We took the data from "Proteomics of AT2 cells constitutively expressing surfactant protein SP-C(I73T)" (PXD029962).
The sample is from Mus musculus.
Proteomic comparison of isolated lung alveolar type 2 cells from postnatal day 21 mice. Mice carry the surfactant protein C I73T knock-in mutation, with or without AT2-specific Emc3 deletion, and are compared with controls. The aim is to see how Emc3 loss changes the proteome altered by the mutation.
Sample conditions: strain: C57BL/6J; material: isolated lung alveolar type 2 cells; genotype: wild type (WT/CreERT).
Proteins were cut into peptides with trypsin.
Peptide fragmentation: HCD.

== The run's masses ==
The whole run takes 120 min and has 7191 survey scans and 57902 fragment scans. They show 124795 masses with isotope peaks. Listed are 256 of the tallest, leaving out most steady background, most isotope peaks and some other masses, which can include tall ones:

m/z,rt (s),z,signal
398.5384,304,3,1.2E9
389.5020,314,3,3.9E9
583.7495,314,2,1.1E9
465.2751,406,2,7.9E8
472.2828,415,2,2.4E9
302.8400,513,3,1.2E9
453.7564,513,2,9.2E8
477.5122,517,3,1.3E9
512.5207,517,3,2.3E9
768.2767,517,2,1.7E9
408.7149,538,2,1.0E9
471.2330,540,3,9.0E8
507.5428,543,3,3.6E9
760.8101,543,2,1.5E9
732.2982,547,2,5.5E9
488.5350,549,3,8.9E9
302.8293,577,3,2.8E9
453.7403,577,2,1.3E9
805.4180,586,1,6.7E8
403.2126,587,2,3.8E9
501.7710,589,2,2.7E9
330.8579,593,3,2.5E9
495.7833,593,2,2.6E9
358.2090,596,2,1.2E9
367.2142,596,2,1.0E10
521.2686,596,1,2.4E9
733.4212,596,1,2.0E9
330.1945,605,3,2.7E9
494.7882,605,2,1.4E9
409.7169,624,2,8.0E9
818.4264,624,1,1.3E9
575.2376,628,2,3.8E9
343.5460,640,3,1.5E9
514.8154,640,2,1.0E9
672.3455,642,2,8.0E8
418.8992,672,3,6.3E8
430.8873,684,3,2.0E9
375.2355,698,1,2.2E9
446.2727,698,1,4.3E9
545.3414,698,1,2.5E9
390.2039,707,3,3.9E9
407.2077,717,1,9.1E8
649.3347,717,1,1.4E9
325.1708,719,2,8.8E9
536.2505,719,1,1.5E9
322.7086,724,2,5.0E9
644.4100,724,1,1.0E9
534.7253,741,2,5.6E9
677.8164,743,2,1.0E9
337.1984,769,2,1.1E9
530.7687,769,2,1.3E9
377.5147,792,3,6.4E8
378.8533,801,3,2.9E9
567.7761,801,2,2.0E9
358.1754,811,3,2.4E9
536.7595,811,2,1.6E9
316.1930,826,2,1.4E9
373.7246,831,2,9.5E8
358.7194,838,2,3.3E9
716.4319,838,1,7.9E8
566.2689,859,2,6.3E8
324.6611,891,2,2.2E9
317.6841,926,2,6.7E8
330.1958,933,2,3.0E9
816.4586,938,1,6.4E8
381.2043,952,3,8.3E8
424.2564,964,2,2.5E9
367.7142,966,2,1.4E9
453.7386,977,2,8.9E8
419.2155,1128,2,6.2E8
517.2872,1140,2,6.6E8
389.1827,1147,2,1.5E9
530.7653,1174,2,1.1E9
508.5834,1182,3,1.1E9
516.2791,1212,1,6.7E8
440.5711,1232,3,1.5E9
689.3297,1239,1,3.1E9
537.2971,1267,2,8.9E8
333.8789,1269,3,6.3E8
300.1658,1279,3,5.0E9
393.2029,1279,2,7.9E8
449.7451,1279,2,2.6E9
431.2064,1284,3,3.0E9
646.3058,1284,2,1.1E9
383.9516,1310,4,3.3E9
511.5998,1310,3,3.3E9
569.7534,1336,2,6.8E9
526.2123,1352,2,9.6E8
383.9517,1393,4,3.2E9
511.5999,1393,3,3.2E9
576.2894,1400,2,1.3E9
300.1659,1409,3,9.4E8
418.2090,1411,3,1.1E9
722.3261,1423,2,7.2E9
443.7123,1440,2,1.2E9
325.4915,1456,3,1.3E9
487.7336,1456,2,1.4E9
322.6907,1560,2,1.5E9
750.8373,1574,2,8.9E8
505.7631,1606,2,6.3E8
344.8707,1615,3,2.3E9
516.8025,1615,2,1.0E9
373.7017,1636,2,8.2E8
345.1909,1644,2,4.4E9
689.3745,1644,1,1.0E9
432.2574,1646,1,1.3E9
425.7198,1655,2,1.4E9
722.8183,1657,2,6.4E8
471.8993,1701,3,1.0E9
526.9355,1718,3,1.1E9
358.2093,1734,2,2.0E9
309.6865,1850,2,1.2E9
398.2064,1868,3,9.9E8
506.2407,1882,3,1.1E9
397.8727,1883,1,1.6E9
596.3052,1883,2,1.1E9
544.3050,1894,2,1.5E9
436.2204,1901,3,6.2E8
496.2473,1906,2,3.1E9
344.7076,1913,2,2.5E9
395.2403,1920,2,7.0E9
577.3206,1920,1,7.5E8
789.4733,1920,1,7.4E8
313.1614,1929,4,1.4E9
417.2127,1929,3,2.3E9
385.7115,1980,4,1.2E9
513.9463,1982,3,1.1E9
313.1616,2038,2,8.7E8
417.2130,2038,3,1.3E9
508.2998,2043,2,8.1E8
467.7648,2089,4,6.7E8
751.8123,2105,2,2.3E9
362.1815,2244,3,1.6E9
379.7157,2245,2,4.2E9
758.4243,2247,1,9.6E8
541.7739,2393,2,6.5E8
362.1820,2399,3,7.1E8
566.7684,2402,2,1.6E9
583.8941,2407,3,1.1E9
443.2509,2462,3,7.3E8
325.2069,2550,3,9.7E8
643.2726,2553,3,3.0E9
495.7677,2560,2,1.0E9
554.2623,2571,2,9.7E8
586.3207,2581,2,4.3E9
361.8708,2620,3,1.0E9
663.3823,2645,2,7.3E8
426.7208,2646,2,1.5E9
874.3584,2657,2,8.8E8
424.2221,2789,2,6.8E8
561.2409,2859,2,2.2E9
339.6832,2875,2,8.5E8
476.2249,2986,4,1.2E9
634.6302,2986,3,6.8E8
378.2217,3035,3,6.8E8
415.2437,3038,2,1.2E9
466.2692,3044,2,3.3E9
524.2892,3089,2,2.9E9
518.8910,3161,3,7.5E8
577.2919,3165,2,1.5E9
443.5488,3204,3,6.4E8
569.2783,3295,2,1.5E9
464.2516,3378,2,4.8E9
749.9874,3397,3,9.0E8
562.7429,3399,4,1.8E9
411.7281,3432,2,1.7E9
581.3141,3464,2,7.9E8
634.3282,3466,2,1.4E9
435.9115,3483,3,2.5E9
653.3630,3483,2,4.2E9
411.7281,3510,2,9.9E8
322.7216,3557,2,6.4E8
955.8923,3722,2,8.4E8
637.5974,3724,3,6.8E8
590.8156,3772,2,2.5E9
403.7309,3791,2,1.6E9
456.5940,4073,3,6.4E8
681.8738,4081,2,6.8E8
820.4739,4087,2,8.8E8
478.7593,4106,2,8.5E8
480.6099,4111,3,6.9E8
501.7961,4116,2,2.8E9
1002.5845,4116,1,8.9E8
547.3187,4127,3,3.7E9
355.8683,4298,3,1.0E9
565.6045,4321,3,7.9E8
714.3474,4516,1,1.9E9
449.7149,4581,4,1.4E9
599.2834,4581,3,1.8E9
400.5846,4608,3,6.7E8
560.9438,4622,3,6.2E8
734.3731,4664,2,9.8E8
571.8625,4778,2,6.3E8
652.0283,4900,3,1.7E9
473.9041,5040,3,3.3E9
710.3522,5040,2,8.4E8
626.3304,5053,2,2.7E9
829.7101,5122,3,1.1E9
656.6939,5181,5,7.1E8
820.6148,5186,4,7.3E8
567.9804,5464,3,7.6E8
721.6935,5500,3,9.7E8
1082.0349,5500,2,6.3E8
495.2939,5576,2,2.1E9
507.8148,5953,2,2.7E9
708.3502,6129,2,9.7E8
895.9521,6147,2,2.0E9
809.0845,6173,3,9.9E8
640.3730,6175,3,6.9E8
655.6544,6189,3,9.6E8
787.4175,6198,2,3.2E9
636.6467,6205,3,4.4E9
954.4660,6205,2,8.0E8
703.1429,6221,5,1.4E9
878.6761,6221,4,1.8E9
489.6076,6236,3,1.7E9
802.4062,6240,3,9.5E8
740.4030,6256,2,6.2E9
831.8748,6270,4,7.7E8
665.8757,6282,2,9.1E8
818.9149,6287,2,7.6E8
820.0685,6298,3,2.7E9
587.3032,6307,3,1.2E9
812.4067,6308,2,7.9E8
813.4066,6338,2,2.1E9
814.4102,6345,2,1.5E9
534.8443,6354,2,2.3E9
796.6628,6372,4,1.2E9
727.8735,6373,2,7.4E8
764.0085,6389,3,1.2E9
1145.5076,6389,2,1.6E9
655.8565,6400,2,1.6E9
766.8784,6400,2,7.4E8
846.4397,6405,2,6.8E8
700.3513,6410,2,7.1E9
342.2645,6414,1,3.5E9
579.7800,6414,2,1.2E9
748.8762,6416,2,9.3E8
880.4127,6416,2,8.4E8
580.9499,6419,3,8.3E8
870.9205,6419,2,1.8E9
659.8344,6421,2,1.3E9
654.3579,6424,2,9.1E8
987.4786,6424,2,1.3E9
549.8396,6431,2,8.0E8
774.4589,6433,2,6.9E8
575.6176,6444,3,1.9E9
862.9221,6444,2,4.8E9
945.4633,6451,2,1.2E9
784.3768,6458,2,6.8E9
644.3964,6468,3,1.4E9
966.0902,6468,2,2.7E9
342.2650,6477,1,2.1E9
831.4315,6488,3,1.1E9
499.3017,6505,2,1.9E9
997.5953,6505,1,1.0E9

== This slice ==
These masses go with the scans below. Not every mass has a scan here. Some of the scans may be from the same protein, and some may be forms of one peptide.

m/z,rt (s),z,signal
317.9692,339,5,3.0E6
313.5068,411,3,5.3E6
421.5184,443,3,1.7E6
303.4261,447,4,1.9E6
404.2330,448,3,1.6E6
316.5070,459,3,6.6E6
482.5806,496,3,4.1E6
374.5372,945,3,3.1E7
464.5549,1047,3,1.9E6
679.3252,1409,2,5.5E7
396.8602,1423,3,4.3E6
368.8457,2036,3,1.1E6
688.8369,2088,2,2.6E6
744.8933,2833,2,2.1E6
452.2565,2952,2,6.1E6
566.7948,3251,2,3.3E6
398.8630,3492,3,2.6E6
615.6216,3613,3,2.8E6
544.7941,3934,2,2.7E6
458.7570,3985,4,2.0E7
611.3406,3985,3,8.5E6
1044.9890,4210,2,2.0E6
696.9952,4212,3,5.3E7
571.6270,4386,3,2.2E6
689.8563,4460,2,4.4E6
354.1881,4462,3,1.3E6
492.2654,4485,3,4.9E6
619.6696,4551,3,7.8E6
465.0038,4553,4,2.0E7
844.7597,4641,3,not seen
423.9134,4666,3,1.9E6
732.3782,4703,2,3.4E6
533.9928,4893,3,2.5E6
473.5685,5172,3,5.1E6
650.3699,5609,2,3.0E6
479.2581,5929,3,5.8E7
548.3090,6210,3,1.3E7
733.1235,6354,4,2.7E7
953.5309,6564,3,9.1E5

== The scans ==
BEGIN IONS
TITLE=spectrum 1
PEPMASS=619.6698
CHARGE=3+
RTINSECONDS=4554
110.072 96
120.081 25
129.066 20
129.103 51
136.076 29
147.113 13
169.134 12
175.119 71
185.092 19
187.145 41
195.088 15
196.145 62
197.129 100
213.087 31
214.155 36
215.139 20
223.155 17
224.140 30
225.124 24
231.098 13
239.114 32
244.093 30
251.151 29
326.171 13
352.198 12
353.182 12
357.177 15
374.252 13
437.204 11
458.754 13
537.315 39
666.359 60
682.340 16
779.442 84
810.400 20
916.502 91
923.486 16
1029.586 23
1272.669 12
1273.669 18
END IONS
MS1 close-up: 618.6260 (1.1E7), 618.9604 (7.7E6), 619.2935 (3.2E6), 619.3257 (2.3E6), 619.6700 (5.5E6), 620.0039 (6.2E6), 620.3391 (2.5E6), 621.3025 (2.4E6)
Assignment: QLETIDQLHLEYAKR
Posterior probability: 99%
Alternatives: none close
Protein: Alpha-actinin-4 (Actn4, P57780)
Peak labels: 110.07 (imm H), 136.08 (imm Y), 175.12 (y1), 187.15 (int TI-CO), 197.13 (int TI-H2O), 213.09 (int ET-H2O), 214.16 (a2), 215.14 (int TI), 223.16 (int LH-CO), 224.14 (b2-H2O), 225.12 (b2-NH3), 231.10 (int ET), 244.09 (int DQ), 251.15 (int LH), 353.18 (b3-H2O), 357.18 (int IDQ), 374.25 (y3), 458.75 (y7++), 537.32 (y4), 666.36 (y5), 682.34 (b6-H2O), 779.44 (y6), 810.40 (b7-H2O), 916.50 (y7), 923.49 (b8-H2O), 1029.59 (y8), 1272.67 (y10), 1273.67 (y10 isotope)

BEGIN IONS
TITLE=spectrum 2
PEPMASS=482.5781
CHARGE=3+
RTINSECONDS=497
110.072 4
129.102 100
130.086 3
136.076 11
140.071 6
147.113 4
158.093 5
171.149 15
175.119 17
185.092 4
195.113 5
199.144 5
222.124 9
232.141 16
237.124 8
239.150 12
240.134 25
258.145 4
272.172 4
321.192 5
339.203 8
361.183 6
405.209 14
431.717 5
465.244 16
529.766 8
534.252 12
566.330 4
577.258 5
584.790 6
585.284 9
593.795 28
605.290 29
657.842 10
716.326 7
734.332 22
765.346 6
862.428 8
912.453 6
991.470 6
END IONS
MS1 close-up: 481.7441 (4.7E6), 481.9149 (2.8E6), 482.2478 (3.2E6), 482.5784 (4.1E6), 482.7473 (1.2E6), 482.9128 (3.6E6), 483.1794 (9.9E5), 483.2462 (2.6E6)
Assignment: MKQEPVRSEEGR
Posterior probability: 99%
Alternatives: none close
Protein: Rho-related GTP-binding protein RhoC (Rhoc, Q62159)
Peak labels: 158.09 (y1-NH3), 175.12 (y1), 232.14 (y2), 361.18 (y3), 465.24 (y8++), 529.77 (y9++), 577.26 (y5), 584.79 (y10-H2O++), 585.28 (y10-NH3++), 593.80 (y10++), 657.84 (y11++), 716.33 (y6-NH3), 912.45 (y8-NH3)
Likely interfering peptide: QKVVEKEAETER (3+, m/z 482.59): 405.21 (y3), 534.25 (y4), 605.29 (y5), 734.33 (y6), 862.43 (y7), 991.47 (y8)

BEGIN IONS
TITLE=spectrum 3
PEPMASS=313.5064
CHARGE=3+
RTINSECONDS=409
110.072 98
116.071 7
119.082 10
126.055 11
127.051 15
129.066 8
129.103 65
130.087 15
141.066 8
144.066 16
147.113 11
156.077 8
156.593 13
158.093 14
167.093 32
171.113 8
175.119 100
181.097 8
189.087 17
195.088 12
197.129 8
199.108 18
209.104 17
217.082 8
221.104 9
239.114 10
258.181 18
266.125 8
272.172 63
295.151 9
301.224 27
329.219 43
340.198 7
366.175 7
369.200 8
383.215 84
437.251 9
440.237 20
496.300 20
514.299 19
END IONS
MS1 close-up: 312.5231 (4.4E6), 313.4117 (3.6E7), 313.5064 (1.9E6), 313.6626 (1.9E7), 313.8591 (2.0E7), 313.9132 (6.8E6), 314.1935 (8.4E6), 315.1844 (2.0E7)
Assignment: QQQLQHR picked at isotope +1
Posterior probability: 45%
Alternatives: QQQIQHR picked at isotope +1 (45%)
Mass alone cannot separate the I and L versions.
Protein: Histone acetyltransferase p300 (Ep300, B2RWS6) (or a close relative)
Peak labels (top candidate): 110.07 (imm H), 156.59 (y2++), 158.09 (y1-NH3), 175.12 (y1), 239.11 (b2-H2O), 295.15 (y2-NH3), 440.24 (y3)

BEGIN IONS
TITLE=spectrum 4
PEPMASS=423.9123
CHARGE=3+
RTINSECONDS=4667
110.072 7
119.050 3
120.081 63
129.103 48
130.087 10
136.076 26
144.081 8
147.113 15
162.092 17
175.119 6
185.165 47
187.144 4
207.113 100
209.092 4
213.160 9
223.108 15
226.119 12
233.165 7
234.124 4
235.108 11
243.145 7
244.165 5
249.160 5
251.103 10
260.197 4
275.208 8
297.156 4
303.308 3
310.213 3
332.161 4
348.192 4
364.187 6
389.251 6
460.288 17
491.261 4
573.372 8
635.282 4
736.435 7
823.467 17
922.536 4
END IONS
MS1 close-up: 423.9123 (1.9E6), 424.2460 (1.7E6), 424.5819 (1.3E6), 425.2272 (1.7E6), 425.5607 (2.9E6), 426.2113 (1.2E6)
Assignment: SFLVSYIANKK
Posterior probability: 99%
Alternatives: none close
Protein: Glutamine--tRNA ligase (Qars1, Q8BML9)
Peak labels: 120.08 (imm F), 129.10 (y1-H2O), 130.09 (y1-NH3), 136.08 (imm Y), 147.11 (y1), 185.17 (int LV-CO), 207.11 (a2), 213.16 (int LV), 223.11 (int SY-CO), 235.11 (b2), 243.15 (int NK), 251.10 (int SY), 275.21 (y2), 348.19 (b3), 364.19 (int SYI), 389.25 (y3), 460.29 (y4), 573.37 (y5), 736.44 (y6), 823.47 (y7), 922.54 (y8)

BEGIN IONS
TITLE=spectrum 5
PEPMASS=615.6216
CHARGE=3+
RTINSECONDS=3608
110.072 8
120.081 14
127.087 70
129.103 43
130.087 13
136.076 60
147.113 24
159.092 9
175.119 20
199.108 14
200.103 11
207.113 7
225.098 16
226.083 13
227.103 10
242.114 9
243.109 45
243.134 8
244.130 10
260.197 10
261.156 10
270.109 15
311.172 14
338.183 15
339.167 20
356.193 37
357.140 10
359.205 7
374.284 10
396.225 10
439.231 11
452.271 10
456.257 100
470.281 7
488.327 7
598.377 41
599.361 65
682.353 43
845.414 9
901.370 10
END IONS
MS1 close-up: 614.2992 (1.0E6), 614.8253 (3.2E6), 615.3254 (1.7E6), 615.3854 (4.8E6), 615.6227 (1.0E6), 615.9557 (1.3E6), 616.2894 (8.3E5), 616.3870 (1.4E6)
Assignment: (+57.02)-PDSWDKDVYPEPPSR
Posterior probability: 70%
Alternatives: none close
Protein: NADH dehydrogenase [ubiquinone] 1 beta subcomplex subunit 10 (Ndufb10, Q9DCS9), if the peptide is right
Peak labels: 127.09 (a1), 136.08 (imm Y), 159.09 (imm W), 175.12 (y1), 199.11 (int PE-CO), 227.10 (int PE), 242.11 (a2), 244.13 (int DK), 270.11 (b2), 357.14 (b3), 359.21 (y3), 439.23 (y4-NH3), 456.26 (y4), 682.35 (y6), 845.41 (y7), 901.37 (b7)

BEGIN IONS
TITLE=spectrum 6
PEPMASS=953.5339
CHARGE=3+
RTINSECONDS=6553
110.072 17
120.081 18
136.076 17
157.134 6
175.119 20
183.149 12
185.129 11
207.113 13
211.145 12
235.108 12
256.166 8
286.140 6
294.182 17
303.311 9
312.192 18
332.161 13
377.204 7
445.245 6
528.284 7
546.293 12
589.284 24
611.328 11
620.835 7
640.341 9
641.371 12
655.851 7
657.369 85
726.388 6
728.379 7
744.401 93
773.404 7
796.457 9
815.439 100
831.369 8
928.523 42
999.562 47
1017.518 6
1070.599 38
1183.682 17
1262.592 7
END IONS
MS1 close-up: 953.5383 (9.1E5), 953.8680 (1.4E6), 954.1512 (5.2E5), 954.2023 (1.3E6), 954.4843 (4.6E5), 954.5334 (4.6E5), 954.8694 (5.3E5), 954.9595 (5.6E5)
Assignment: AYPLTLGSNIGTTTTAILAALASPGNTLR
Posterior probability: 90%
Alternatives: none close
Protein: Sodium-dependent phosphate transport protein 2B (Slc34a2, Q9DBP0)
Peak labels: 136.08 (imm Y), 157.13 (int AI-CO), 175.12 (y1), 183.15 (int PL-CO), 185.13 (int AI), 207.11 (a2), 211.15 (int PL), 235.11 (b2), 256.17 (int LAA), 294.18 (int PLT-H2O), 312.19 (int PLT), 332.16 (b3), 445.25 (b4), 528.28 (b5-H2O), 546.29 (b5), 640.34 (y6-NH3), 641.37 (b6-H2O), 657.37 (y6), 726.39 (y7-H2O), 744.40 (y7), 815.44 (y8), 928.52 (y9), 999.56 (y10), 1070.60 (y11), 1183.68 (y12)

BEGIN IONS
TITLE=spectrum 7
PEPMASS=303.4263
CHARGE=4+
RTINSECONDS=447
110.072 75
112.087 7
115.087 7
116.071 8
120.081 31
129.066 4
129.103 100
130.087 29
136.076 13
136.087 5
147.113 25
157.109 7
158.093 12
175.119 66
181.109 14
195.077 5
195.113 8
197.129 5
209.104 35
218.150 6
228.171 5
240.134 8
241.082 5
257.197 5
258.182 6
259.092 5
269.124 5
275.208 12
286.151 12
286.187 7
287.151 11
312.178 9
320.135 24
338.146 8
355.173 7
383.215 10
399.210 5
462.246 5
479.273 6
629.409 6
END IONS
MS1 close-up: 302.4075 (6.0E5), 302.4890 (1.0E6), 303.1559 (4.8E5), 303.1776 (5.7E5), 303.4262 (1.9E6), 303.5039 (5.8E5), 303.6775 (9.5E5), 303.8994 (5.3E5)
Assignment: HAEKIEEVKK
Posterior probability: 90%
Alternatives: none close
Protein: Serrate RNA effector molecule homolog (Srrt, Q99MR6)
Peak labels: 110.07 (imm H), 129.10 (y1-H2O), 130.09 (y1-NH3), 147.11 (y1), 181.11 (a2), 209.10 (b2), 257.20 (y2-H2O), 258.18 (y2-NH3), 275.21 (y2), 320.14 (b3-H2O), 338.15 (b3)

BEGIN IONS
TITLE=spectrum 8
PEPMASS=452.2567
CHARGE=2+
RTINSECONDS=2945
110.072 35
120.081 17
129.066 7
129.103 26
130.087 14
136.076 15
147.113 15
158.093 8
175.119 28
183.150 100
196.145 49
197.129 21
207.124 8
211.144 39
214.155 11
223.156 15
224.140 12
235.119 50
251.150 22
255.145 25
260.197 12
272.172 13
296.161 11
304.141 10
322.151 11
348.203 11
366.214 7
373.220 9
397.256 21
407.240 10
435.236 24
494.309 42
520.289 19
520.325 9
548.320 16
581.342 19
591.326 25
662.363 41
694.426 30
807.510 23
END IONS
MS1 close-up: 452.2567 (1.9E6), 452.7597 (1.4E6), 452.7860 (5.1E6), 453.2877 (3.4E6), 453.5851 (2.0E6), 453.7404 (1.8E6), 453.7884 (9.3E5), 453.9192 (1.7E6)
Assignment: QLAAFTPR
Posterior probability: 99%
Alternatives: none close
Protein: Transmembrane protein 201 (Tmem201, A2A8U2)
Peak labels: 120.08 (imm F), 158.09 (y1-NH3), 175.12 (y1), 214.16 (a2), 224.14 (b2-H2O), 255.15 (y2-NH3), 272.17 (y2), 366.21 (b4-H2O), 373.22 (y3), 520.29 (y4), 591.33 (y5), 662.36 (y6)

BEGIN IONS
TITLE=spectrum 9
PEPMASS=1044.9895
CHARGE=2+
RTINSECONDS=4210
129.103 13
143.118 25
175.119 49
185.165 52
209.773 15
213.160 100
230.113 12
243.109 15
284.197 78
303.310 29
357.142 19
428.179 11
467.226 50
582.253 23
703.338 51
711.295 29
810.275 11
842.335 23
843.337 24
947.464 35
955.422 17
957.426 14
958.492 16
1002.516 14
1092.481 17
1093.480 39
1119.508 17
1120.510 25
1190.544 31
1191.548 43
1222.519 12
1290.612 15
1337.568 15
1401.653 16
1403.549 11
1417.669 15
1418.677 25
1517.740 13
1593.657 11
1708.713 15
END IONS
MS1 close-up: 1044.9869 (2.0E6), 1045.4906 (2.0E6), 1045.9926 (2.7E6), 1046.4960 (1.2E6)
Assignment: VLAVNQENEHLMEDYER
Posterior probability: 99%
Alternatives: none close
Protein: Alpha-actinin-4 (Actn4, P57780)
Peak labels: 175.12 (y1), 185.17 (a2), 213.16 (b2), 243.11 (int NQ), 284.20 (b3), 467.23 (y3), 582.25 (y4), 711.30 (y5), 842.34 (y6), 843.34 (y6 isotope), 955.42 (y7), 1092.48 (y8)

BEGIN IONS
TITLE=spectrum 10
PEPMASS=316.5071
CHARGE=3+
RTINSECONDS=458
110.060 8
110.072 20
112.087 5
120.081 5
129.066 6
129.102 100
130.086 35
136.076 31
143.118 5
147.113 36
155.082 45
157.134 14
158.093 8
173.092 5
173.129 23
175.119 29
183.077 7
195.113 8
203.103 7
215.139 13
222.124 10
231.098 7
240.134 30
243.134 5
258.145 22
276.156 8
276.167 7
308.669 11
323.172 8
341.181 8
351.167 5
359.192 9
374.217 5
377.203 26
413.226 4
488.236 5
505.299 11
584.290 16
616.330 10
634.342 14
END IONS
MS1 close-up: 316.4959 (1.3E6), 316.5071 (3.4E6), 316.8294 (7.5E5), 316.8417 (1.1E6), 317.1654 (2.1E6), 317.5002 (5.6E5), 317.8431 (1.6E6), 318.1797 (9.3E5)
Assignment: EALEKTEK
Posterior probability: 99%
Alternatives: none close
Protein: Alpha-actinin-4 (Actn4, P57780)
Peak labels: 129.10 (y1-H2O), 130.09 (y1-NH3), 147.11 (y1), 173.09 (a2), 183.08 (b2-H2O), 258.15 (y2-H2O), 276.16 (y2), 308.67 (y5-H2O++), 359.19 (y3-H2O), 374.22 (y6++), 377.20 (y3), 488.24 (int EKTE), 505.30 (y4), 616.33 (y5-H2O), 634.34 (y5)

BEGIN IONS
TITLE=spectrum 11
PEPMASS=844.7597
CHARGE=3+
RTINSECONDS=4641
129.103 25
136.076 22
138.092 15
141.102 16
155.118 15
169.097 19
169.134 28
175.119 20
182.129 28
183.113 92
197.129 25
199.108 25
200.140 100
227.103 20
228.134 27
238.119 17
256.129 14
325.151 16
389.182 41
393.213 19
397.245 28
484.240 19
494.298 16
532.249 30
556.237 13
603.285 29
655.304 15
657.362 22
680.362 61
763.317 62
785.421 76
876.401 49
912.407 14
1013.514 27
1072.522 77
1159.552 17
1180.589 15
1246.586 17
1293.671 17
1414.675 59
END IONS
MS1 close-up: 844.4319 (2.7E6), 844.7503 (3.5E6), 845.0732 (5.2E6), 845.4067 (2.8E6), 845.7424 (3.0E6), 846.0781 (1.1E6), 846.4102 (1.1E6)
Assignment: QVPEGGSQVQEVLEDQKPVSYSK picked at isotope +1
Posterior probability: 75%
Alternatives: QVPEGGSQ(+0.98)VQEVLEDQKPVSYSK (5%); QVPEGGSQVQ(+0.98)EVLEDQKPVSYSK (5%)
Protein: NADH:ubiquinone oxidoreductase core subunit V3 (Ndufv3, Q3U422)
Peak labels (top candidate): 129.10 (y1-H2O), 136.08 (imm Y), 199.11 (y3++), 200.14 (a2), 228.13 (b2), 484.24 (y4), 556.24 (int PEGGSQ), 655.30 (b7), 680.36 (y6), 1180.59 (y10), 1293.67 (y11)

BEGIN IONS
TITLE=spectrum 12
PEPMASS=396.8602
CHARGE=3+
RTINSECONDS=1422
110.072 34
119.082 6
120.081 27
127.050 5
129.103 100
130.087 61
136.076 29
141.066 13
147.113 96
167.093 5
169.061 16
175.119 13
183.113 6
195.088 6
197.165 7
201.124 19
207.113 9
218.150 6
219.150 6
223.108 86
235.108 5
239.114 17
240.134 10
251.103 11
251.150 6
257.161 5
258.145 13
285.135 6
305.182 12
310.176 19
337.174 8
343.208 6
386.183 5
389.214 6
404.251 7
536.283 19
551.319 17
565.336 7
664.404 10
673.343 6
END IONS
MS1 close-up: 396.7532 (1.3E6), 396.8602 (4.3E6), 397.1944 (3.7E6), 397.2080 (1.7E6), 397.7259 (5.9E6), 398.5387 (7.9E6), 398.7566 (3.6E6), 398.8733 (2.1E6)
Assignment: EGDLTHFNQK
Posterior probability: 90%
Alternatives: none close
Protein: Xanthine dehydrogenase/oxidase (Xdh, Q00519)
Peak labels: 110.07 (imm H), 120.08 (imm F), 129.10 (y1-H2O), 130.09 (y1-NH3), 147.11 (y1), 169.06 (b2-H2O), 257.16 (y2-H2O), 258.15 (y2-NH3), 337.17 (y5++), 386.18 (int THF), 389.21 (y3), 536.28 (y4), 673.34 (y5)

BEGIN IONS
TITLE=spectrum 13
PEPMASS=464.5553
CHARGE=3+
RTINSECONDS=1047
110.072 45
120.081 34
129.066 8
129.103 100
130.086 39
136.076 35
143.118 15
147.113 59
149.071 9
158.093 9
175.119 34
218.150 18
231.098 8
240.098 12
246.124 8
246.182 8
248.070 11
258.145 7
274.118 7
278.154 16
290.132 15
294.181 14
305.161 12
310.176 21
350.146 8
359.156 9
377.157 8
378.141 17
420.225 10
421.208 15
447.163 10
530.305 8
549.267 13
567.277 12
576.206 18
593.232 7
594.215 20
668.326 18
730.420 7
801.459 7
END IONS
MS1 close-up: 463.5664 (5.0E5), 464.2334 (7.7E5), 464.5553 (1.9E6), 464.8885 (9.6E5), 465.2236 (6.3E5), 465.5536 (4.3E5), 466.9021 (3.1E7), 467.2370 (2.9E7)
Assignment: QEHSELTEQYK
Posterior probability: 90%
Alternatives: none close
Protein: Calcium-binding and coiled-coil domain-containing protein 1 (Calcoco1, Q8CGU1)
Peak labels: 110.07 (imm H), 129.10 (y1-H2O), 130.09 (y1-NH3), 136.08 (imm Y), 147.11 (y1), 231.10 (int TE), 240.10 (b2-H2O), 310.18 (y2), 359.16 (int TEQ), 377.16 (b3-H2O), 378.14 (b3-NH3), 420.23 (y3-H2O), 421.21 (y3-NH3), 549.27 (y4-H2O), 567.28 (y4), 593.23 (b5-H2O), 594.22 (b5-NH3), 668.33 (y5)

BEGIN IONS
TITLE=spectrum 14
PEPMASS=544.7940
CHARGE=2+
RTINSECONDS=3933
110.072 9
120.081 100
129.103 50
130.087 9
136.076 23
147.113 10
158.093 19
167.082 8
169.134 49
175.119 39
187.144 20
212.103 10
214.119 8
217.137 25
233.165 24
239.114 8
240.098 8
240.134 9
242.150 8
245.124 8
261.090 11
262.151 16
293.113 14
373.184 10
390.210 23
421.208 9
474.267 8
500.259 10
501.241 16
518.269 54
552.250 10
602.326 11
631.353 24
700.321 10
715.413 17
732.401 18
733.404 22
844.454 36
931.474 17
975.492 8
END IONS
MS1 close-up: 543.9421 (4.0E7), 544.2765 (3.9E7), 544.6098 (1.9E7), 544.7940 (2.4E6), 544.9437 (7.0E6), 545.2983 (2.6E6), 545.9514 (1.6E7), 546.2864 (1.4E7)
Assignment: LMELQEAVR
Posterior probability: 99%
Alternatives: none close
Protein: C-Jun-amino-terminal kinase-interacting protein 4 (Spag9, Q58A65) (or a close relative)
Peak labels: 158.09 (y1-NH3), 175.12 (y1), 217.14 (a2), 474.27 (y4), 602.33 (y5), 715.41 (y6), 844.45 (y7), 975.49 (y8)

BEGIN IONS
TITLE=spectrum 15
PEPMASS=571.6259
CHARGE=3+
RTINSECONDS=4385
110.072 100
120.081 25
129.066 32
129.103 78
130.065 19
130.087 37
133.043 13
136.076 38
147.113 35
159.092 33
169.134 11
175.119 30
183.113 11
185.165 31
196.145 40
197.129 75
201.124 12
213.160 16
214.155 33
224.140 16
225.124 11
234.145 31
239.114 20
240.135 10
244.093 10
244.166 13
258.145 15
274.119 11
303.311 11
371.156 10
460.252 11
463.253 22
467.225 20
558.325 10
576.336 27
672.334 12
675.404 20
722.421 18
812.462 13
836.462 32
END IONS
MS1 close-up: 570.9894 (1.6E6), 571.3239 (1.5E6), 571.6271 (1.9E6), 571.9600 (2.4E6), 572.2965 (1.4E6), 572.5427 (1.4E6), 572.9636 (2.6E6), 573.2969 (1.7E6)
Assignment: QIQDWETHVLTQSK
Posterior probability: 99%
Alternatives: none close
Protein: Outer dynein arm-docking complex subunit 1 (Odad1, Q3UX62)
Peak labels: 110.07 (imm H), 129.10 (y1-H2O), 130.09 (y1-NH3), 147.11 (y1), 159.09 (imm W), 185.17 (int VL-CO), 213.16 (int VL), 214.16 (a2), 224.14 (b2-H2O), 225.12 (b2-NH3), 234.15 (y2), 239.11 (int TH), 244.09 (int QD), 463.25 (y4), 467.23 (b4-H2O), 558.33 (y5-H2O), 576.34 (y5), 672.33 (y11++), 675.40 (y6), 812.46 (y7)

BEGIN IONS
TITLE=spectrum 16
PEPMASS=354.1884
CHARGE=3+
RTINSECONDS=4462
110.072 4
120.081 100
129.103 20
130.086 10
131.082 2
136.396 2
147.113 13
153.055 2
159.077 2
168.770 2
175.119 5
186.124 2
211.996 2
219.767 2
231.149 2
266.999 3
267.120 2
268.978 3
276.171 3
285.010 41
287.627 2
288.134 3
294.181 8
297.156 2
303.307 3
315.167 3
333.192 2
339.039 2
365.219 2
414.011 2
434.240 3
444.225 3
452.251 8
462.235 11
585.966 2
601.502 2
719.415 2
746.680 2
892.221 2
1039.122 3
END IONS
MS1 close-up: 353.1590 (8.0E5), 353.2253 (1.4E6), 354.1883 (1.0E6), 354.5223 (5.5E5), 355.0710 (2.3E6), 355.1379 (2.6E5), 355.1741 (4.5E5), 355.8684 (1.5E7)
Assignment: KGEFFSAFK
Posterior probability: 99%
Alternatives: none close
Protein: Xanthine dehydrogenase/oxidase (Xdh, Q00519)
Peak labels: 120.08 (imm F), 129.10 (y1-H2O), 130.09 (y1-NH3), 131.08 (int SA-CO), 147.11 (y1), 159.08 (int SA), 186.12 (b2), 276.17 (y2-H2O), 294.18 (y2), 297.16 (b3-H2O), 315.17 (b3), 365.22 (y3), 434.24 (y4-H2O), 444.23 (b4-H2O), 452.25 (y4), 462.24 (b4)

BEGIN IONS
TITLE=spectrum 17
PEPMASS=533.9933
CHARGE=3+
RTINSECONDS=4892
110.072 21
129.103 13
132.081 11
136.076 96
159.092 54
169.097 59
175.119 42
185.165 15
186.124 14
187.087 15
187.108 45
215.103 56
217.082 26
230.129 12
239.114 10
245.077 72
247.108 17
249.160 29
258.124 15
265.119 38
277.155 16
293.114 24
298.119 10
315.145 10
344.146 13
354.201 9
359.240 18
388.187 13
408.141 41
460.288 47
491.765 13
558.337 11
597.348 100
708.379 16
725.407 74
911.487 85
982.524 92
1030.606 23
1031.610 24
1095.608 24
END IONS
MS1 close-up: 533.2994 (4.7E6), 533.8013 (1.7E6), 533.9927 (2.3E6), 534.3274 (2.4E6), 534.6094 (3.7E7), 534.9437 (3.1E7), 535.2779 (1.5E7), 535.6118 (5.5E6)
Assignment: no peptide assigned

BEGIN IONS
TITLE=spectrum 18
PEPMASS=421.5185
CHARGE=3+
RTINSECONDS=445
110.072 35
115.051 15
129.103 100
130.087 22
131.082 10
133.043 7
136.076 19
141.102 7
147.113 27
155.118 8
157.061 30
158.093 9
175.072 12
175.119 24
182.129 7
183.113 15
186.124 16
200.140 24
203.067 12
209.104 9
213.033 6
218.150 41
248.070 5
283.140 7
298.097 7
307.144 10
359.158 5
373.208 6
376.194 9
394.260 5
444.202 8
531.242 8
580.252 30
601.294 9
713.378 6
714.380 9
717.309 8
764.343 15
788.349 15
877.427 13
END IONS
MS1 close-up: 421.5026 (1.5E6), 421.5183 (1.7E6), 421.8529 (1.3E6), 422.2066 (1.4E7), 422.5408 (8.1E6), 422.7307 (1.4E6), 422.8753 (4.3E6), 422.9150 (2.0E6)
Assignment: SC(+57.02)QVAHC(+57.02)ASSR
Posterior probability: 99%
Alternatives: none close
Protein: Histone acetyltransferase p300 (Ep300, B2RWS6)
Peak labels: 110.07 (imm H), 133.04 (imm C(cam)), 158.09 (y1-NH3), 175.12 (y1), 248.07 (b2), 359.16 (y6++), 580.25 (y5), 717.31 (y6), 788.35 (y7)

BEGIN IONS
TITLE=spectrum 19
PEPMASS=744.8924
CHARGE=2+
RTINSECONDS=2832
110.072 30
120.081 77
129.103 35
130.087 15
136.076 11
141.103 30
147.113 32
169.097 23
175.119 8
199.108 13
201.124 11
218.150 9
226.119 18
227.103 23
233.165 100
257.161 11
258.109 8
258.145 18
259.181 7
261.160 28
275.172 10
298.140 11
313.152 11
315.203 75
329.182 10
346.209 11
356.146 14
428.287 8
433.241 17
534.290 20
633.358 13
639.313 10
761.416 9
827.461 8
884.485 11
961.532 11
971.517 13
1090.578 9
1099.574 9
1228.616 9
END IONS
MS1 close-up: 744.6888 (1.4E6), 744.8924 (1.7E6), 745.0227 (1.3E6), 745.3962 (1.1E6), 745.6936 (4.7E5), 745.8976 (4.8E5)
Assignment: FIEGASGPQSSIPAK
Posterior probability: 99%
Alternatives: none close
Protein: Sodium-dependent phosphate transport protein 2B (Slc34a2, Q9DBP0)
Peak labels: 120.08 (imm F), 129.10 (y1-H2O), 130.09 (y1-NH3), 141.10 (int PA-CO), 147.11 (y1), 169.10 (int PA), 201.12 (y2-NH3), 218.15 (y2), 226.12 (int PQ), 233.17 (a2), 258.11 (int EGA), 261.16 (b2), 313.15 (int PQS), 315.20 (y3), 428.29 (y4), 827.46 (y8), 884.49 (y9), 971.52 (y10), 1099.57 (y12), 1228.62 (y13)

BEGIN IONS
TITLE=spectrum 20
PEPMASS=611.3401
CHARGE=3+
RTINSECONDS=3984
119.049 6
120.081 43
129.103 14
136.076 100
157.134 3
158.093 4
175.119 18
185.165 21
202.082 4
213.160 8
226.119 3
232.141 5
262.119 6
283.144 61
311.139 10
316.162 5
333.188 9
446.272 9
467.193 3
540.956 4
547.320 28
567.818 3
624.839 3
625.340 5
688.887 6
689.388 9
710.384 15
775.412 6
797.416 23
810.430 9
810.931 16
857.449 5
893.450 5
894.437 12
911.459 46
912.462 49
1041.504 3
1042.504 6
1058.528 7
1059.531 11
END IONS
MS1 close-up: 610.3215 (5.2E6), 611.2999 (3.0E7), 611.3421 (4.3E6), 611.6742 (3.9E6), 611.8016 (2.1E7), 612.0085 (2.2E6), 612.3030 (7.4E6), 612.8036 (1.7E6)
Assignment: VLAGDKNFITAEELRR
Posterior probability: 90%
Alternatives: none close
Protein: Alpha-actinin-4 (Actn4, P57780)
Peak labels: 120.08 (imm F), 158.09 (y1-NH3), 175.12 (y1), 185.17 (a2), 213.16 (b2), 567.82 (y9++), 624.84 (y10++), 625.34 (y10++ isotope), 688.89 (y11++), 689.39 (y11++ isotope), 810.43 (y14++), 810.93 (y14++ isotope), 857.45 (y7-NH3)
Likely interfering peptide: YFNSYTLTGR (2+, m/z 611.30): 232.14 (y2), 311.14 (b2), 333.19 (y3), 446.27 (y4), 547.32 (y5), 710.38 (y6), 797.42 (y7), 911.46 (y8), 1058.53 (y9)

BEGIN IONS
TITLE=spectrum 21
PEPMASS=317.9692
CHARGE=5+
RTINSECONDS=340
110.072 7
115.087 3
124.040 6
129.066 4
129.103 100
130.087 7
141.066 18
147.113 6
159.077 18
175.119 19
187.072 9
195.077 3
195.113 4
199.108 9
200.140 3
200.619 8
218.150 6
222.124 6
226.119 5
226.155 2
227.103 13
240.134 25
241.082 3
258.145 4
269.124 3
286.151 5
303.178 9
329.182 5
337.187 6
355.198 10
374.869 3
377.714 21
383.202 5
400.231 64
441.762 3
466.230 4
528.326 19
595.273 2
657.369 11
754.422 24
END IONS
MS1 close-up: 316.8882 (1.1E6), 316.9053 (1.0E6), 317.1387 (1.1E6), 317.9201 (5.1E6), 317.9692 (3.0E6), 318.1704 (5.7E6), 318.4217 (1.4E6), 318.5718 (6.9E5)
Assignment: AAKEEAERPEKEAK
Posterior probability: 60%
Alternatives: none close
Protein: Glucosidase 2 subunit beta (Prkcsh, O08795), if the peptide is right
Peak labels: 115.09 (a2), 129.10 (y1-H2O), 130.09 (y1-NH3), 147.11 (y1), 200.14 (y2-H2O), 218.15 (y2), 329.18 (y3-H2O)
Likely interfering peptide: AGEEKPEKPQR (4+, m/z 317.92): 129.07 (b2), 175.12 (y1), 303.18 (y2), 400.23 (y3), 528.33 (y4), 657.37 (y5), 754.42 (y6)

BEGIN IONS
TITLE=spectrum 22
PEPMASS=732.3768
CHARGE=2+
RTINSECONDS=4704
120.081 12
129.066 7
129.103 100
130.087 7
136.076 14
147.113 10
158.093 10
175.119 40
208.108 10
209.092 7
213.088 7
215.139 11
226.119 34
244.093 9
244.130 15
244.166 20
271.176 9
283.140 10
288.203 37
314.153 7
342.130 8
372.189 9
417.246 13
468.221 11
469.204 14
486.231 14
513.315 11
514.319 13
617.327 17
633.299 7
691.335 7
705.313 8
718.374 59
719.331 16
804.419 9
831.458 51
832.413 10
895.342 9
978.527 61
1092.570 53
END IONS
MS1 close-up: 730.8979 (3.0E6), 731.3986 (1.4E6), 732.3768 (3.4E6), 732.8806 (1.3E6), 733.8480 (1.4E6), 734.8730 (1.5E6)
Assignment: AGDKNFITAEELR
Posterior probability: 99%
Alternatives: none close
Protein: Alpha-actinin-4 (Actn4, P57780)
Peak labels: 120.08 (imm F), 129.07 (b2), 158.09 (y1-NH3), 175.12 (y1), 215.14 (int IT), 244.09 (b3), 244.13 (int DK), 271.18 (y2-NH3), 288.20 (y2), 372.19 (b4), 417.25 (y3), 468.22 (b5-H2O), 469.20 (b5-NH3), 486.23 (b5), 617.33 (y5), 633.30 (b6), 718.37 (y6), 831.46 (y7), 978.53 (y8), 1092.57 (y9)

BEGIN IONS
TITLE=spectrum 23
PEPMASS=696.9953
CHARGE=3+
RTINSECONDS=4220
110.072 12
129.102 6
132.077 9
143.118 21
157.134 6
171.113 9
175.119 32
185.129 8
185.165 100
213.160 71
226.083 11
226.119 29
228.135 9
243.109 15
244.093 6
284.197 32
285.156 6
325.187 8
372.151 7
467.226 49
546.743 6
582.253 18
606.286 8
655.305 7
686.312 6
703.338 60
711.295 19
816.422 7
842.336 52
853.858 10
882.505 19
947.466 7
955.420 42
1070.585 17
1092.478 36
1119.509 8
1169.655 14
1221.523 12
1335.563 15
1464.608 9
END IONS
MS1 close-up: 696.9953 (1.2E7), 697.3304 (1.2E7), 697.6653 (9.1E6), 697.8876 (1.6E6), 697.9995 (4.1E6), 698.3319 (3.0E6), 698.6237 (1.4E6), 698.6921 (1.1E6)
The same neutral mass as scan 9, in a different charge state and at about the same time. The peaks in common include scan 9's b3, y1, y3, y4, y5, y6, y7 and y8.
Assignment: VLAVNQENEHLMEDYER
Posterior probability: 99%
Alternatives: none close
Protein: Alpha-actinin-4 (Actn4, P57780)
Peak labels: 110.07 (imm H), 143.12 (int AV-CO), 157.13 (int LA-CO), 171.11 (int AV), 175.12 (y1), 185.13 (int LA), 185.17 (a2), 213.16 (b2), 226.08 (int EN-H2O), 243.11 (int NQ), 244.09 (int EN), 284.20 (b3), 285.16 (int AVN), 372.15 (int NQE), 467.23 (y3), 546.74 (y8++), 582.25 (y4), 711.30 (y5), 842.34 (y6), 853.86 (y13++), 955.42 (y7), 1092.48 (y8), 1221.52 (y9), 1335.56 (y10), 1464.61 (y11)

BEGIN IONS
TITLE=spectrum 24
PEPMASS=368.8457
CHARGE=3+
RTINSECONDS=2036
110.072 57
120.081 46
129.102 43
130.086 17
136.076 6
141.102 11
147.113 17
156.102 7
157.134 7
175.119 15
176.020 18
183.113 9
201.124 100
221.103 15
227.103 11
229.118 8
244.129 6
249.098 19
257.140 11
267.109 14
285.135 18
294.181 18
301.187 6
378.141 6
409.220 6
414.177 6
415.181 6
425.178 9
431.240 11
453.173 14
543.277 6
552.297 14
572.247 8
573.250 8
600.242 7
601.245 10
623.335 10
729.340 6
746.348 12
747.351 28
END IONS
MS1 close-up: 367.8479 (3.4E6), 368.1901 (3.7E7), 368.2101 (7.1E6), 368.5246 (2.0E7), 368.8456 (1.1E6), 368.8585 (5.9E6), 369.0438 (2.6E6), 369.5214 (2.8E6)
Assignment: EVENEKNDK
Posterior probability: 90%
Alternatives: none close
Protein: ERC protein 2 (Erc2, Q6PH08) (or a close relative)
Peak labels: 129.10 (y1-H2O), 130.09 (y1-NH3), 147.11 (y1), 201.12 (a2), 229.12 (b2), 244.13 (y2-H2O), 573.25 (a5), 601.25 (b5), 729.34 (b6)

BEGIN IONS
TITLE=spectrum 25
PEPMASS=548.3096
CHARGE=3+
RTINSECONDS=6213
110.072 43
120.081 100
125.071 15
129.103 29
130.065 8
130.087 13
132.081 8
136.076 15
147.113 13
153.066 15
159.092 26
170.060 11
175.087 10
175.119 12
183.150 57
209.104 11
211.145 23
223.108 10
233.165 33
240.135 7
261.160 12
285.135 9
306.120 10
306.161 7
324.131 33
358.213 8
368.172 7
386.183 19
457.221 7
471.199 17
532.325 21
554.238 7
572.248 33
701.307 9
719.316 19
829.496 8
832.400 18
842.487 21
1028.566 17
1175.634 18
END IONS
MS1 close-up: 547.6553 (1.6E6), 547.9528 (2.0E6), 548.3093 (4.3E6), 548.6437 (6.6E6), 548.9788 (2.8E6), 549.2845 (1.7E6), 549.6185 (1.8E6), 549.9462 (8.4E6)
Assignment: GSIPIFWSQRPNLK
Posterior probability: 90%
Alternatives: none close
Protein: Phosphatidylinositol-3-phosphatase SAC1 (Sacm1l, Q9EP69)
Peak labels: 120.08 (imm F), 129.10 (y1-H2O), 130.09 (y1-NH3), 147.11 (y1), 159.09 (imm W), 240.14 (b3-H2O), 358.21 (int PIF), 842.49 (y7), 1028.57 (y8), 1175.63 (y9)

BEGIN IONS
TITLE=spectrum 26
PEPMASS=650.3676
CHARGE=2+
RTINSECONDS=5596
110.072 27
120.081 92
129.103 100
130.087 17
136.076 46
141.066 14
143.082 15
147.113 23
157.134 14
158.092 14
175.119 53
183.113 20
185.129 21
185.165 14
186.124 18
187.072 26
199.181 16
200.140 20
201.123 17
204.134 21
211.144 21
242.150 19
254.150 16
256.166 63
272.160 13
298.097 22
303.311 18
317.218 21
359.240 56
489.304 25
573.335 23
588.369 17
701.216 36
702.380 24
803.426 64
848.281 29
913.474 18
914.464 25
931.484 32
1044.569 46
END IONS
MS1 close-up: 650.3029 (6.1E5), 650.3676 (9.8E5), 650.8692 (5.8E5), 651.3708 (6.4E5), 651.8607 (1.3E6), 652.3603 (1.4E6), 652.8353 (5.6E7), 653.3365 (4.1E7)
Assignment: AAILQTEVDALR
Posterior probability: 99%
Alternatives: none close
Protein: ERC protein 2 (Erc2, Q6PH08) (or a close relative)
Peak labels: 143.08 (b2), 158.09 (y1-NH3), 175.12 (y1), 256.17 (b3), 359.24 (y3), 573.34 (y5), 702.38 (y6), 803.43 (y7), 913.47 (y8-H2O), 914.46 (y8-NH3), 931.48 (y8), 1044.57 (y9)
Likely interfering peptide: C(+57.02)HGC(+57.02)GEFVEGEVVTALGK (3+, m/z 650.30): 147.11 (y1), 204.13 (y2), 298.10 (b2), 317.22 (y3), 489.30 (y5), 588.37 (y6), 701.22 (b6), 848.28 (b7)

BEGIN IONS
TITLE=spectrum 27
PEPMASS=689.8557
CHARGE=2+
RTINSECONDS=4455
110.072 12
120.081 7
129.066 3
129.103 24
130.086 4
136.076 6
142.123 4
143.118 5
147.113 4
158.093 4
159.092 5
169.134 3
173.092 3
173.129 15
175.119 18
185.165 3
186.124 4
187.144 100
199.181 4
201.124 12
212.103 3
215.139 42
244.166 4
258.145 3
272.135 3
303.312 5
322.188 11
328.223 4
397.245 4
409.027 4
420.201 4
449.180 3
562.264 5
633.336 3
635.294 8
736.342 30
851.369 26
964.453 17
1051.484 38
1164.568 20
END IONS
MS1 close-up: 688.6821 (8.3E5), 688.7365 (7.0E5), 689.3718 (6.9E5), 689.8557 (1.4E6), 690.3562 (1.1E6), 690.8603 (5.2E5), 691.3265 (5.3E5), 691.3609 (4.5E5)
Assignment: TIISLDTSQMNR
Posterior probability: 99%
Alternatives: none close
Protein: Alkyldihydroxyacetonephosphate synthase, peroxisomal (Agps, Q8C0I1)
Peak labels: 158.09 (y1-NH3), 173.13 (int IS-CO), 175.12 (y1), 187.14 (a2), 201.12 (int IS), 215.14 (b2), 272.14 (y2-NH3), 328.22 (b3), 397.25 (b4-H2O), 420.20 (y3), 635.29 (y5), 736.34 (y6), 851.37 (y7), 964.45 (y8), 1051.48 (y9), 1164.57 (y10)

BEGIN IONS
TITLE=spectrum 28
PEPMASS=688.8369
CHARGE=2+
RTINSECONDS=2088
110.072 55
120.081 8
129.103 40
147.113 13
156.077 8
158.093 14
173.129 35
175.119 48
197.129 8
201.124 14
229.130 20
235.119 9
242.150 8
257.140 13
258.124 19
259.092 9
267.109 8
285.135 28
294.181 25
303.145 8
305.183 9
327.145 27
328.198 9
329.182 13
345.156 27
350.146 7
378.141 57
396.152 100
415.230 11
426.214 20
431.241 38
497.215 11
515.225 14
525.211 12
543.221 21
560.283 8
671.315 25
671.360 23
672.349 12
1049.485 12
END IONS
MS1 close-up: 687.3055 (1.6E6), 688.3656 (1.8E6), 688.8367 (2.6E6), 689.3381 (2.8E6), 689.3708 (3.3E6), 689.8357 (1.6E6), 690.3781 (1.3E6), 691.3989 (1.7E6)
Assignment: SLQLQDEEESAK
Posterior probability: 90%
Alternatives: none close
Protein: Outer dynein arm-docking complex subunit 1 (Odad1, Q3UX62)
Peak labels: 129.10 (y1-H2O), 147.11 (y1), 173.13 (a2), 201.12 (b2), 305.18 (y3), 329.18 (b3)

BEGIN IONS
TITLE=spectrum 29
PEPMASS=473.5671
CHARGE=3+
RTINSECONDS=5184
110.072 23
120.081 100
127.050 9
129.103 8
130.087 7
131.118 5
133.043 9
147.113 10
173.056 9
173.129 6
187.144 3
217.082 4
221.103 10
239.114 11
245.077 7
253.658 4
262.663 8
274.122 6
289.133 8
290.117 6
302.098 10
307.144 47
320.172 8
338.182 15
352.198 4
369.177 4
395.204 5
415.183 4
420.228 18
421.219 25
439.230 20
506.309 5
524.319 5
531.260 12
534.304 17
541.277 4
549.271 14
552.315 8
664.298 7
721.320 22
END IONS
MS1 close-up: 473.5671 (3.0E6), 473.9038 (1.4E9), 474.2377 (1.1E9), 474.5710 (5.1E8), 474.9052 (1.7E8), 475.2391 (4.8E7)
Assignment: no confident match
Some peaks fit a peptide that may have been co-isolated: SLHTLFGDELC(+57.02)K (3+, m/z 473.90): 147.11 (y1), 307.14 (y2), 338.18 (b3), 420.23 (y3), 439.23 (b4), 549.27 (y4), 552.32 (b5), 664.30 (y5), 721.32 (y6)

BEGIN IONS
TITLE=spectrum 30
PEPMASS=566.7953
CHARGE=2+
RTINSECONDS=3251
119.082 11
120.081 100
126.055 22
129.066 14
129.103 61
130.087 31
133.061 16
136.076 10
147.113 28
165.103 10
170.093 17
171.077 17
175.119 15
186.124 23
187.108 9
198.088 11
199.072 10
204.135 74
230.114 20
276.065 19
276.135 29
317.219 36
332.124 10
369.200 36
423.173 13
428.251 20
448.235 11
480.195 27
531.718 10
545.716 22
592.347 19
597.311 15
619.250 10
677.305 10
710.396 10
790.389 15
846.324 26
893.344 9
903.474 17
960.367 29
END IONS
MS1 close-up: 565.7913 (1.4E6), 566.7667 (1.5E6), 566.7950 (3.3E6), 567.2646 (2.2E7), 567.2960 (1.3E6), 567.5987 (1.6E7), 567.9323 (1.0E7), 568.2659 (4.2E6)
Assignment: TQILNDC(+57.02)LR
Posterior probability: 90%
Alternatives: none close
Protein: Dedicator of cytokinesis protein 9 (Dock9, Q8BIK4)
Peak labels: 175.12 (y1), 230.11 (b2), 448.24 (y3), 677.31 (y5), 790.39 (y6), 903.47 (y7)

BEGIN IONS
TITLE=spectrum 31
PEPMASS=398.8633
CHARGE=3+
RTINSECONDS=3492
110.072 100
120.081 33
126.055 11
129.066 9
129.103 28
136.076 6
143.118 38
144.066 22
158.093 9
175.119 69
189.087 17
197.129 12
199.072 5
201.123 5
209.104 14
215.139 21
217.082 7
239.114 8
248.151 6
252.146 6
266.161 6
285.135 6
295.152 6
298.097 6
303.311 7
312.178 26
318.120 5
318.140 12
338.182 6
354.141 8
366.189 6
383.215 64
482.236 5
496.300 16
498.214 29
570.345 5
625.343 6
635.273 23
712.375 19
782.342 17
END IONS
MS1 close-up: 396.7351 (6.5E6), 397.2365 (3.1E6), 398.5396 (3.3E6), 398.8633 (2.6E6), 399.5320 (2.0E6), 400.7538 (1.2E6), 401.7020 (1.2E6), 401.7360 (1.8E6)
Assignment: AVELFHC(+57.02)YR
Posterior probability: 99%
Alternatives: none close
Protein: Tyrosine-protein phosphatase non-receptor type 9 (Ptpn9, O35239)
Peak labels: 110.07 (imm H), 120.08 (imm F), 136.08 (imm Y), 143.12 (a2), 158.09 (y1-NH3), 175.12 (y1), 285.14 (int FH), 298.10 (int HC(+57.02)), 318.14 (y4++), 338.18 (y2), 498.21 (y3), 635.27 (y4), 782.34 (y5)
Likely interfering peptide: DTHKSEIAHR (3+, m/z 398.54): 217.08 (b2), 312.18 (y2), 354.14 (b3), 383.22 (y3), 482.24 (b4), 496.30 (y4), 625.34 (y5), 712.38 (y6)

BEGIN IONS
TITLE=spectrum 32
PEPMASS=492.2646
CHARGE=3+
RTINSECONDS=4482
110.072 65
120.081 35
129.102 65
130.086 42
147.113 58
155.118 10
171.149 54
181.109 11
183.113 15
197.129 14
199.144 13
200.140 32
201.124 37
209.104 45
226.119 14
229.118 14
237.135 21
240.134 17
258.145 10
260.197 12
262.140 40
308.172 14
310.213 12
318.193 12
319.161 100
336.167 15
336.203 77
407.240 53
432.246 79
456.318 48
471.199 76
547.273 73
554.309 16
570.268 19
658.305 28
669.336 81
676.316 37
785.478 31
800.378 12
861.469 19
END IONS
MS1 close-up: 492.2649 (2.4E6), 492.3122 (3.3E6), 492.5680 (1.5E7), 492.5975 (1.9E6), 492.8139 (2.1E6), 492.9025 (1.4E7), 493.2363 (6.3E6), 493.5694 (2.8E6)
Assignment: NLESAVSQIEKEK
Posterior probability: 60%
Alternatives: none close
Protein: Rho-associated protein kinase 1 (Rock1, P70335), if the peptide is right
Peak labels: 129.10 (y1-H2O), 130.09 (y1-NH3), 147.11 (y1), 200.14 (a2), 258.15 (y2-H2O), 861.47 (y7)
Likely interfering peptide: VVHAFDMEDLGDK (3+, m/z 492.57): 199.14 (b2), 262.14 (y2), 319.16 (y3), 336.20 (b3), 407.24 (b4), 432.25 (y4), 547.27 (y5), 554.31 (b5), 669.34 (b6), 676.32 (y6), 800.38 (b7)

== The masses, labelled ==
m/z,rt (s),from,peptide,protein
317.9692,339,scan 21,AAKEEAERPEKEAK (uncertain),"Prkcsh, if the peptide is right"
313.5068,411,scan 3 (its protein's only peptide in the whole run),QQQLQHR picked at isotope +1 (I or L uncertain),Ep300 (or a close relative) (rests on one peptide)
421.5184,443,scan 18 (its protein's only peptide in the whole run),SC(+57.02)QVAHC(+57.02)ASSR,Ep300 (rests on one peptide)
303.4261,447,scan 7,HAEKIEEVKK,Srrt
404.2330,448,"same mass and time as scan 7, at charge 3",HAEKIEEVKK,Srrt
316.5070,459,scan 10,EALEKTEK,Actn4
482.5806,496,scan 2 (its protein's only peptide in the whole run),MKQEPVRSEEGR,Rhoc (rests on one peptide)
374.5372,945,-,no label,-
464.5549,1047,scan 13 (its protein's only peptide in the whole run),QEHSELTEQYK,Calcoco1 (rests on one peptide)
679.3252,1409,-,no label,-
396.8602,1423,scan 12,EGDLTHFNQK,Xdh
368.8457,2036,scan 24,EVENEKNDK,Erc2 (or a close relative)
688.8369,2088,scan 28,SLQLQDEEESAK,Odad1
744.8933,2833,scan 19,FIEGASGPQSSIPAK,Slc34a2
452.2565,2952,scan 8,QLAAFTPR,Tmem201
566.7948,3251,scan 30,TQILNDC(+57.02)LR,Dock9
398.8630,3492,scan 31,AVELFHC(+57.02)YR,Ptpn9
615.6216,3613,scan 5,(+57.02)-PDSWDKDVYPEPPSR (uncertain),"Ndufb10, if the peptide is right"
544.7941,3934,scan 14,LMELQEAVR,Spag9 (or a close relative)
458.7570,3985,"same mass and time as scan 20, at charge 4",VLAGDKNFITAEELRR,Actn4
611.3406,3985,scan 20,VLAGDKNFITAEELRR,Actn4
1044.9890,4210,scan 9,VLAVNQENEHLMEDYER,Actn4
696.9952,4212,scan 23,VLAVNQENEHLMEDYER,Actn4
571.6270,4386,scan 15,QIQDWETHVLTQSK,Odad1
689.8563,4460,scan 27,TIISLDTSQMNR,Agps
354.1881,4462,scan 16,KGEFFSAFK,Xdh
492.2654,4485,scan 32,NLESAVSQIEKEK (uncertain),"Rock1, if the peptide is right"
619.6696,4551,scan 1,QLETIDQLHLEYAKR,Actn4
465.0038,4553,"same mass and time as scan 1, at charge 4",QLETIDQLHLEYAKR,Actn4
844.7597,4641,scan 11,QVPEGGSQVQEVLEDQKPVSYSK picked at isotope +1 (modification uncertain),Ndufv3
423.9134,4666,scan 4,SFLVSYIANKK,Qars1
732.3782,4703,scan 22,AGDKNFITAEELR,Actn4
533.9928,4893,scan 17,no label,-
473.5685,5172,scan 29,no label,-
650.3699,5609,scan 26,AAILQTEVDALR,Erc2 (or a close relative)
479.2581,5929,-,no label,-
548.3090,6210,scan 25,GSIPIFWSQRPNLK,Sacm1l
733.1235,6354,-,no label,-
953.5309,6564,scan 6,AYPLTLGSNIGTTTTAILAALASPGNTLR,Slc34a2

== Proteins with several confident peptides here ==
- Scans 1, 9, 10, 20, 22 and 23: 5 peptides of Alpha-actinin-4 (Actn4, P57780). These scans cover residues 285-301, 515-537 and 855-870 of its 912 residues.
- Scans 3 and 18: 2 peptides of Histone acetyltransferase p300 (Ep300, B2RWS6). These scans cover residues 388-398 and 1814-1820 of its 2412 residues. 1 of the peptides could also come from a close relative.
- Scans 6 and 19: 2 peptides of Sodium-dependent phosphate transport protein 2B (Slc34a2, Q9DBP0). These scans cover residues 17-31 and 454-482 of its 697 residues.
- Scans 12 and 16: 2 peptides of Xanthine dehydrogenase/oxidase (Xdh, Q00519). These scans cover residues 416-424 and 952-961 of its 1335 residues.
- Scans 15 and 28: 2 peptides of Outer dynein arm-docking complex subunit 1 (Odad1, Q3UX62). These scans cover residues 84-97 and 491-502 of its 658 residues.
- Scans 24 and 26: 2 peptides of ERC protein 2 (Erc2, Q6PH08). These scans cover residues 485-496 and 735-743 of its 957 residues. Each could also come from a close relative.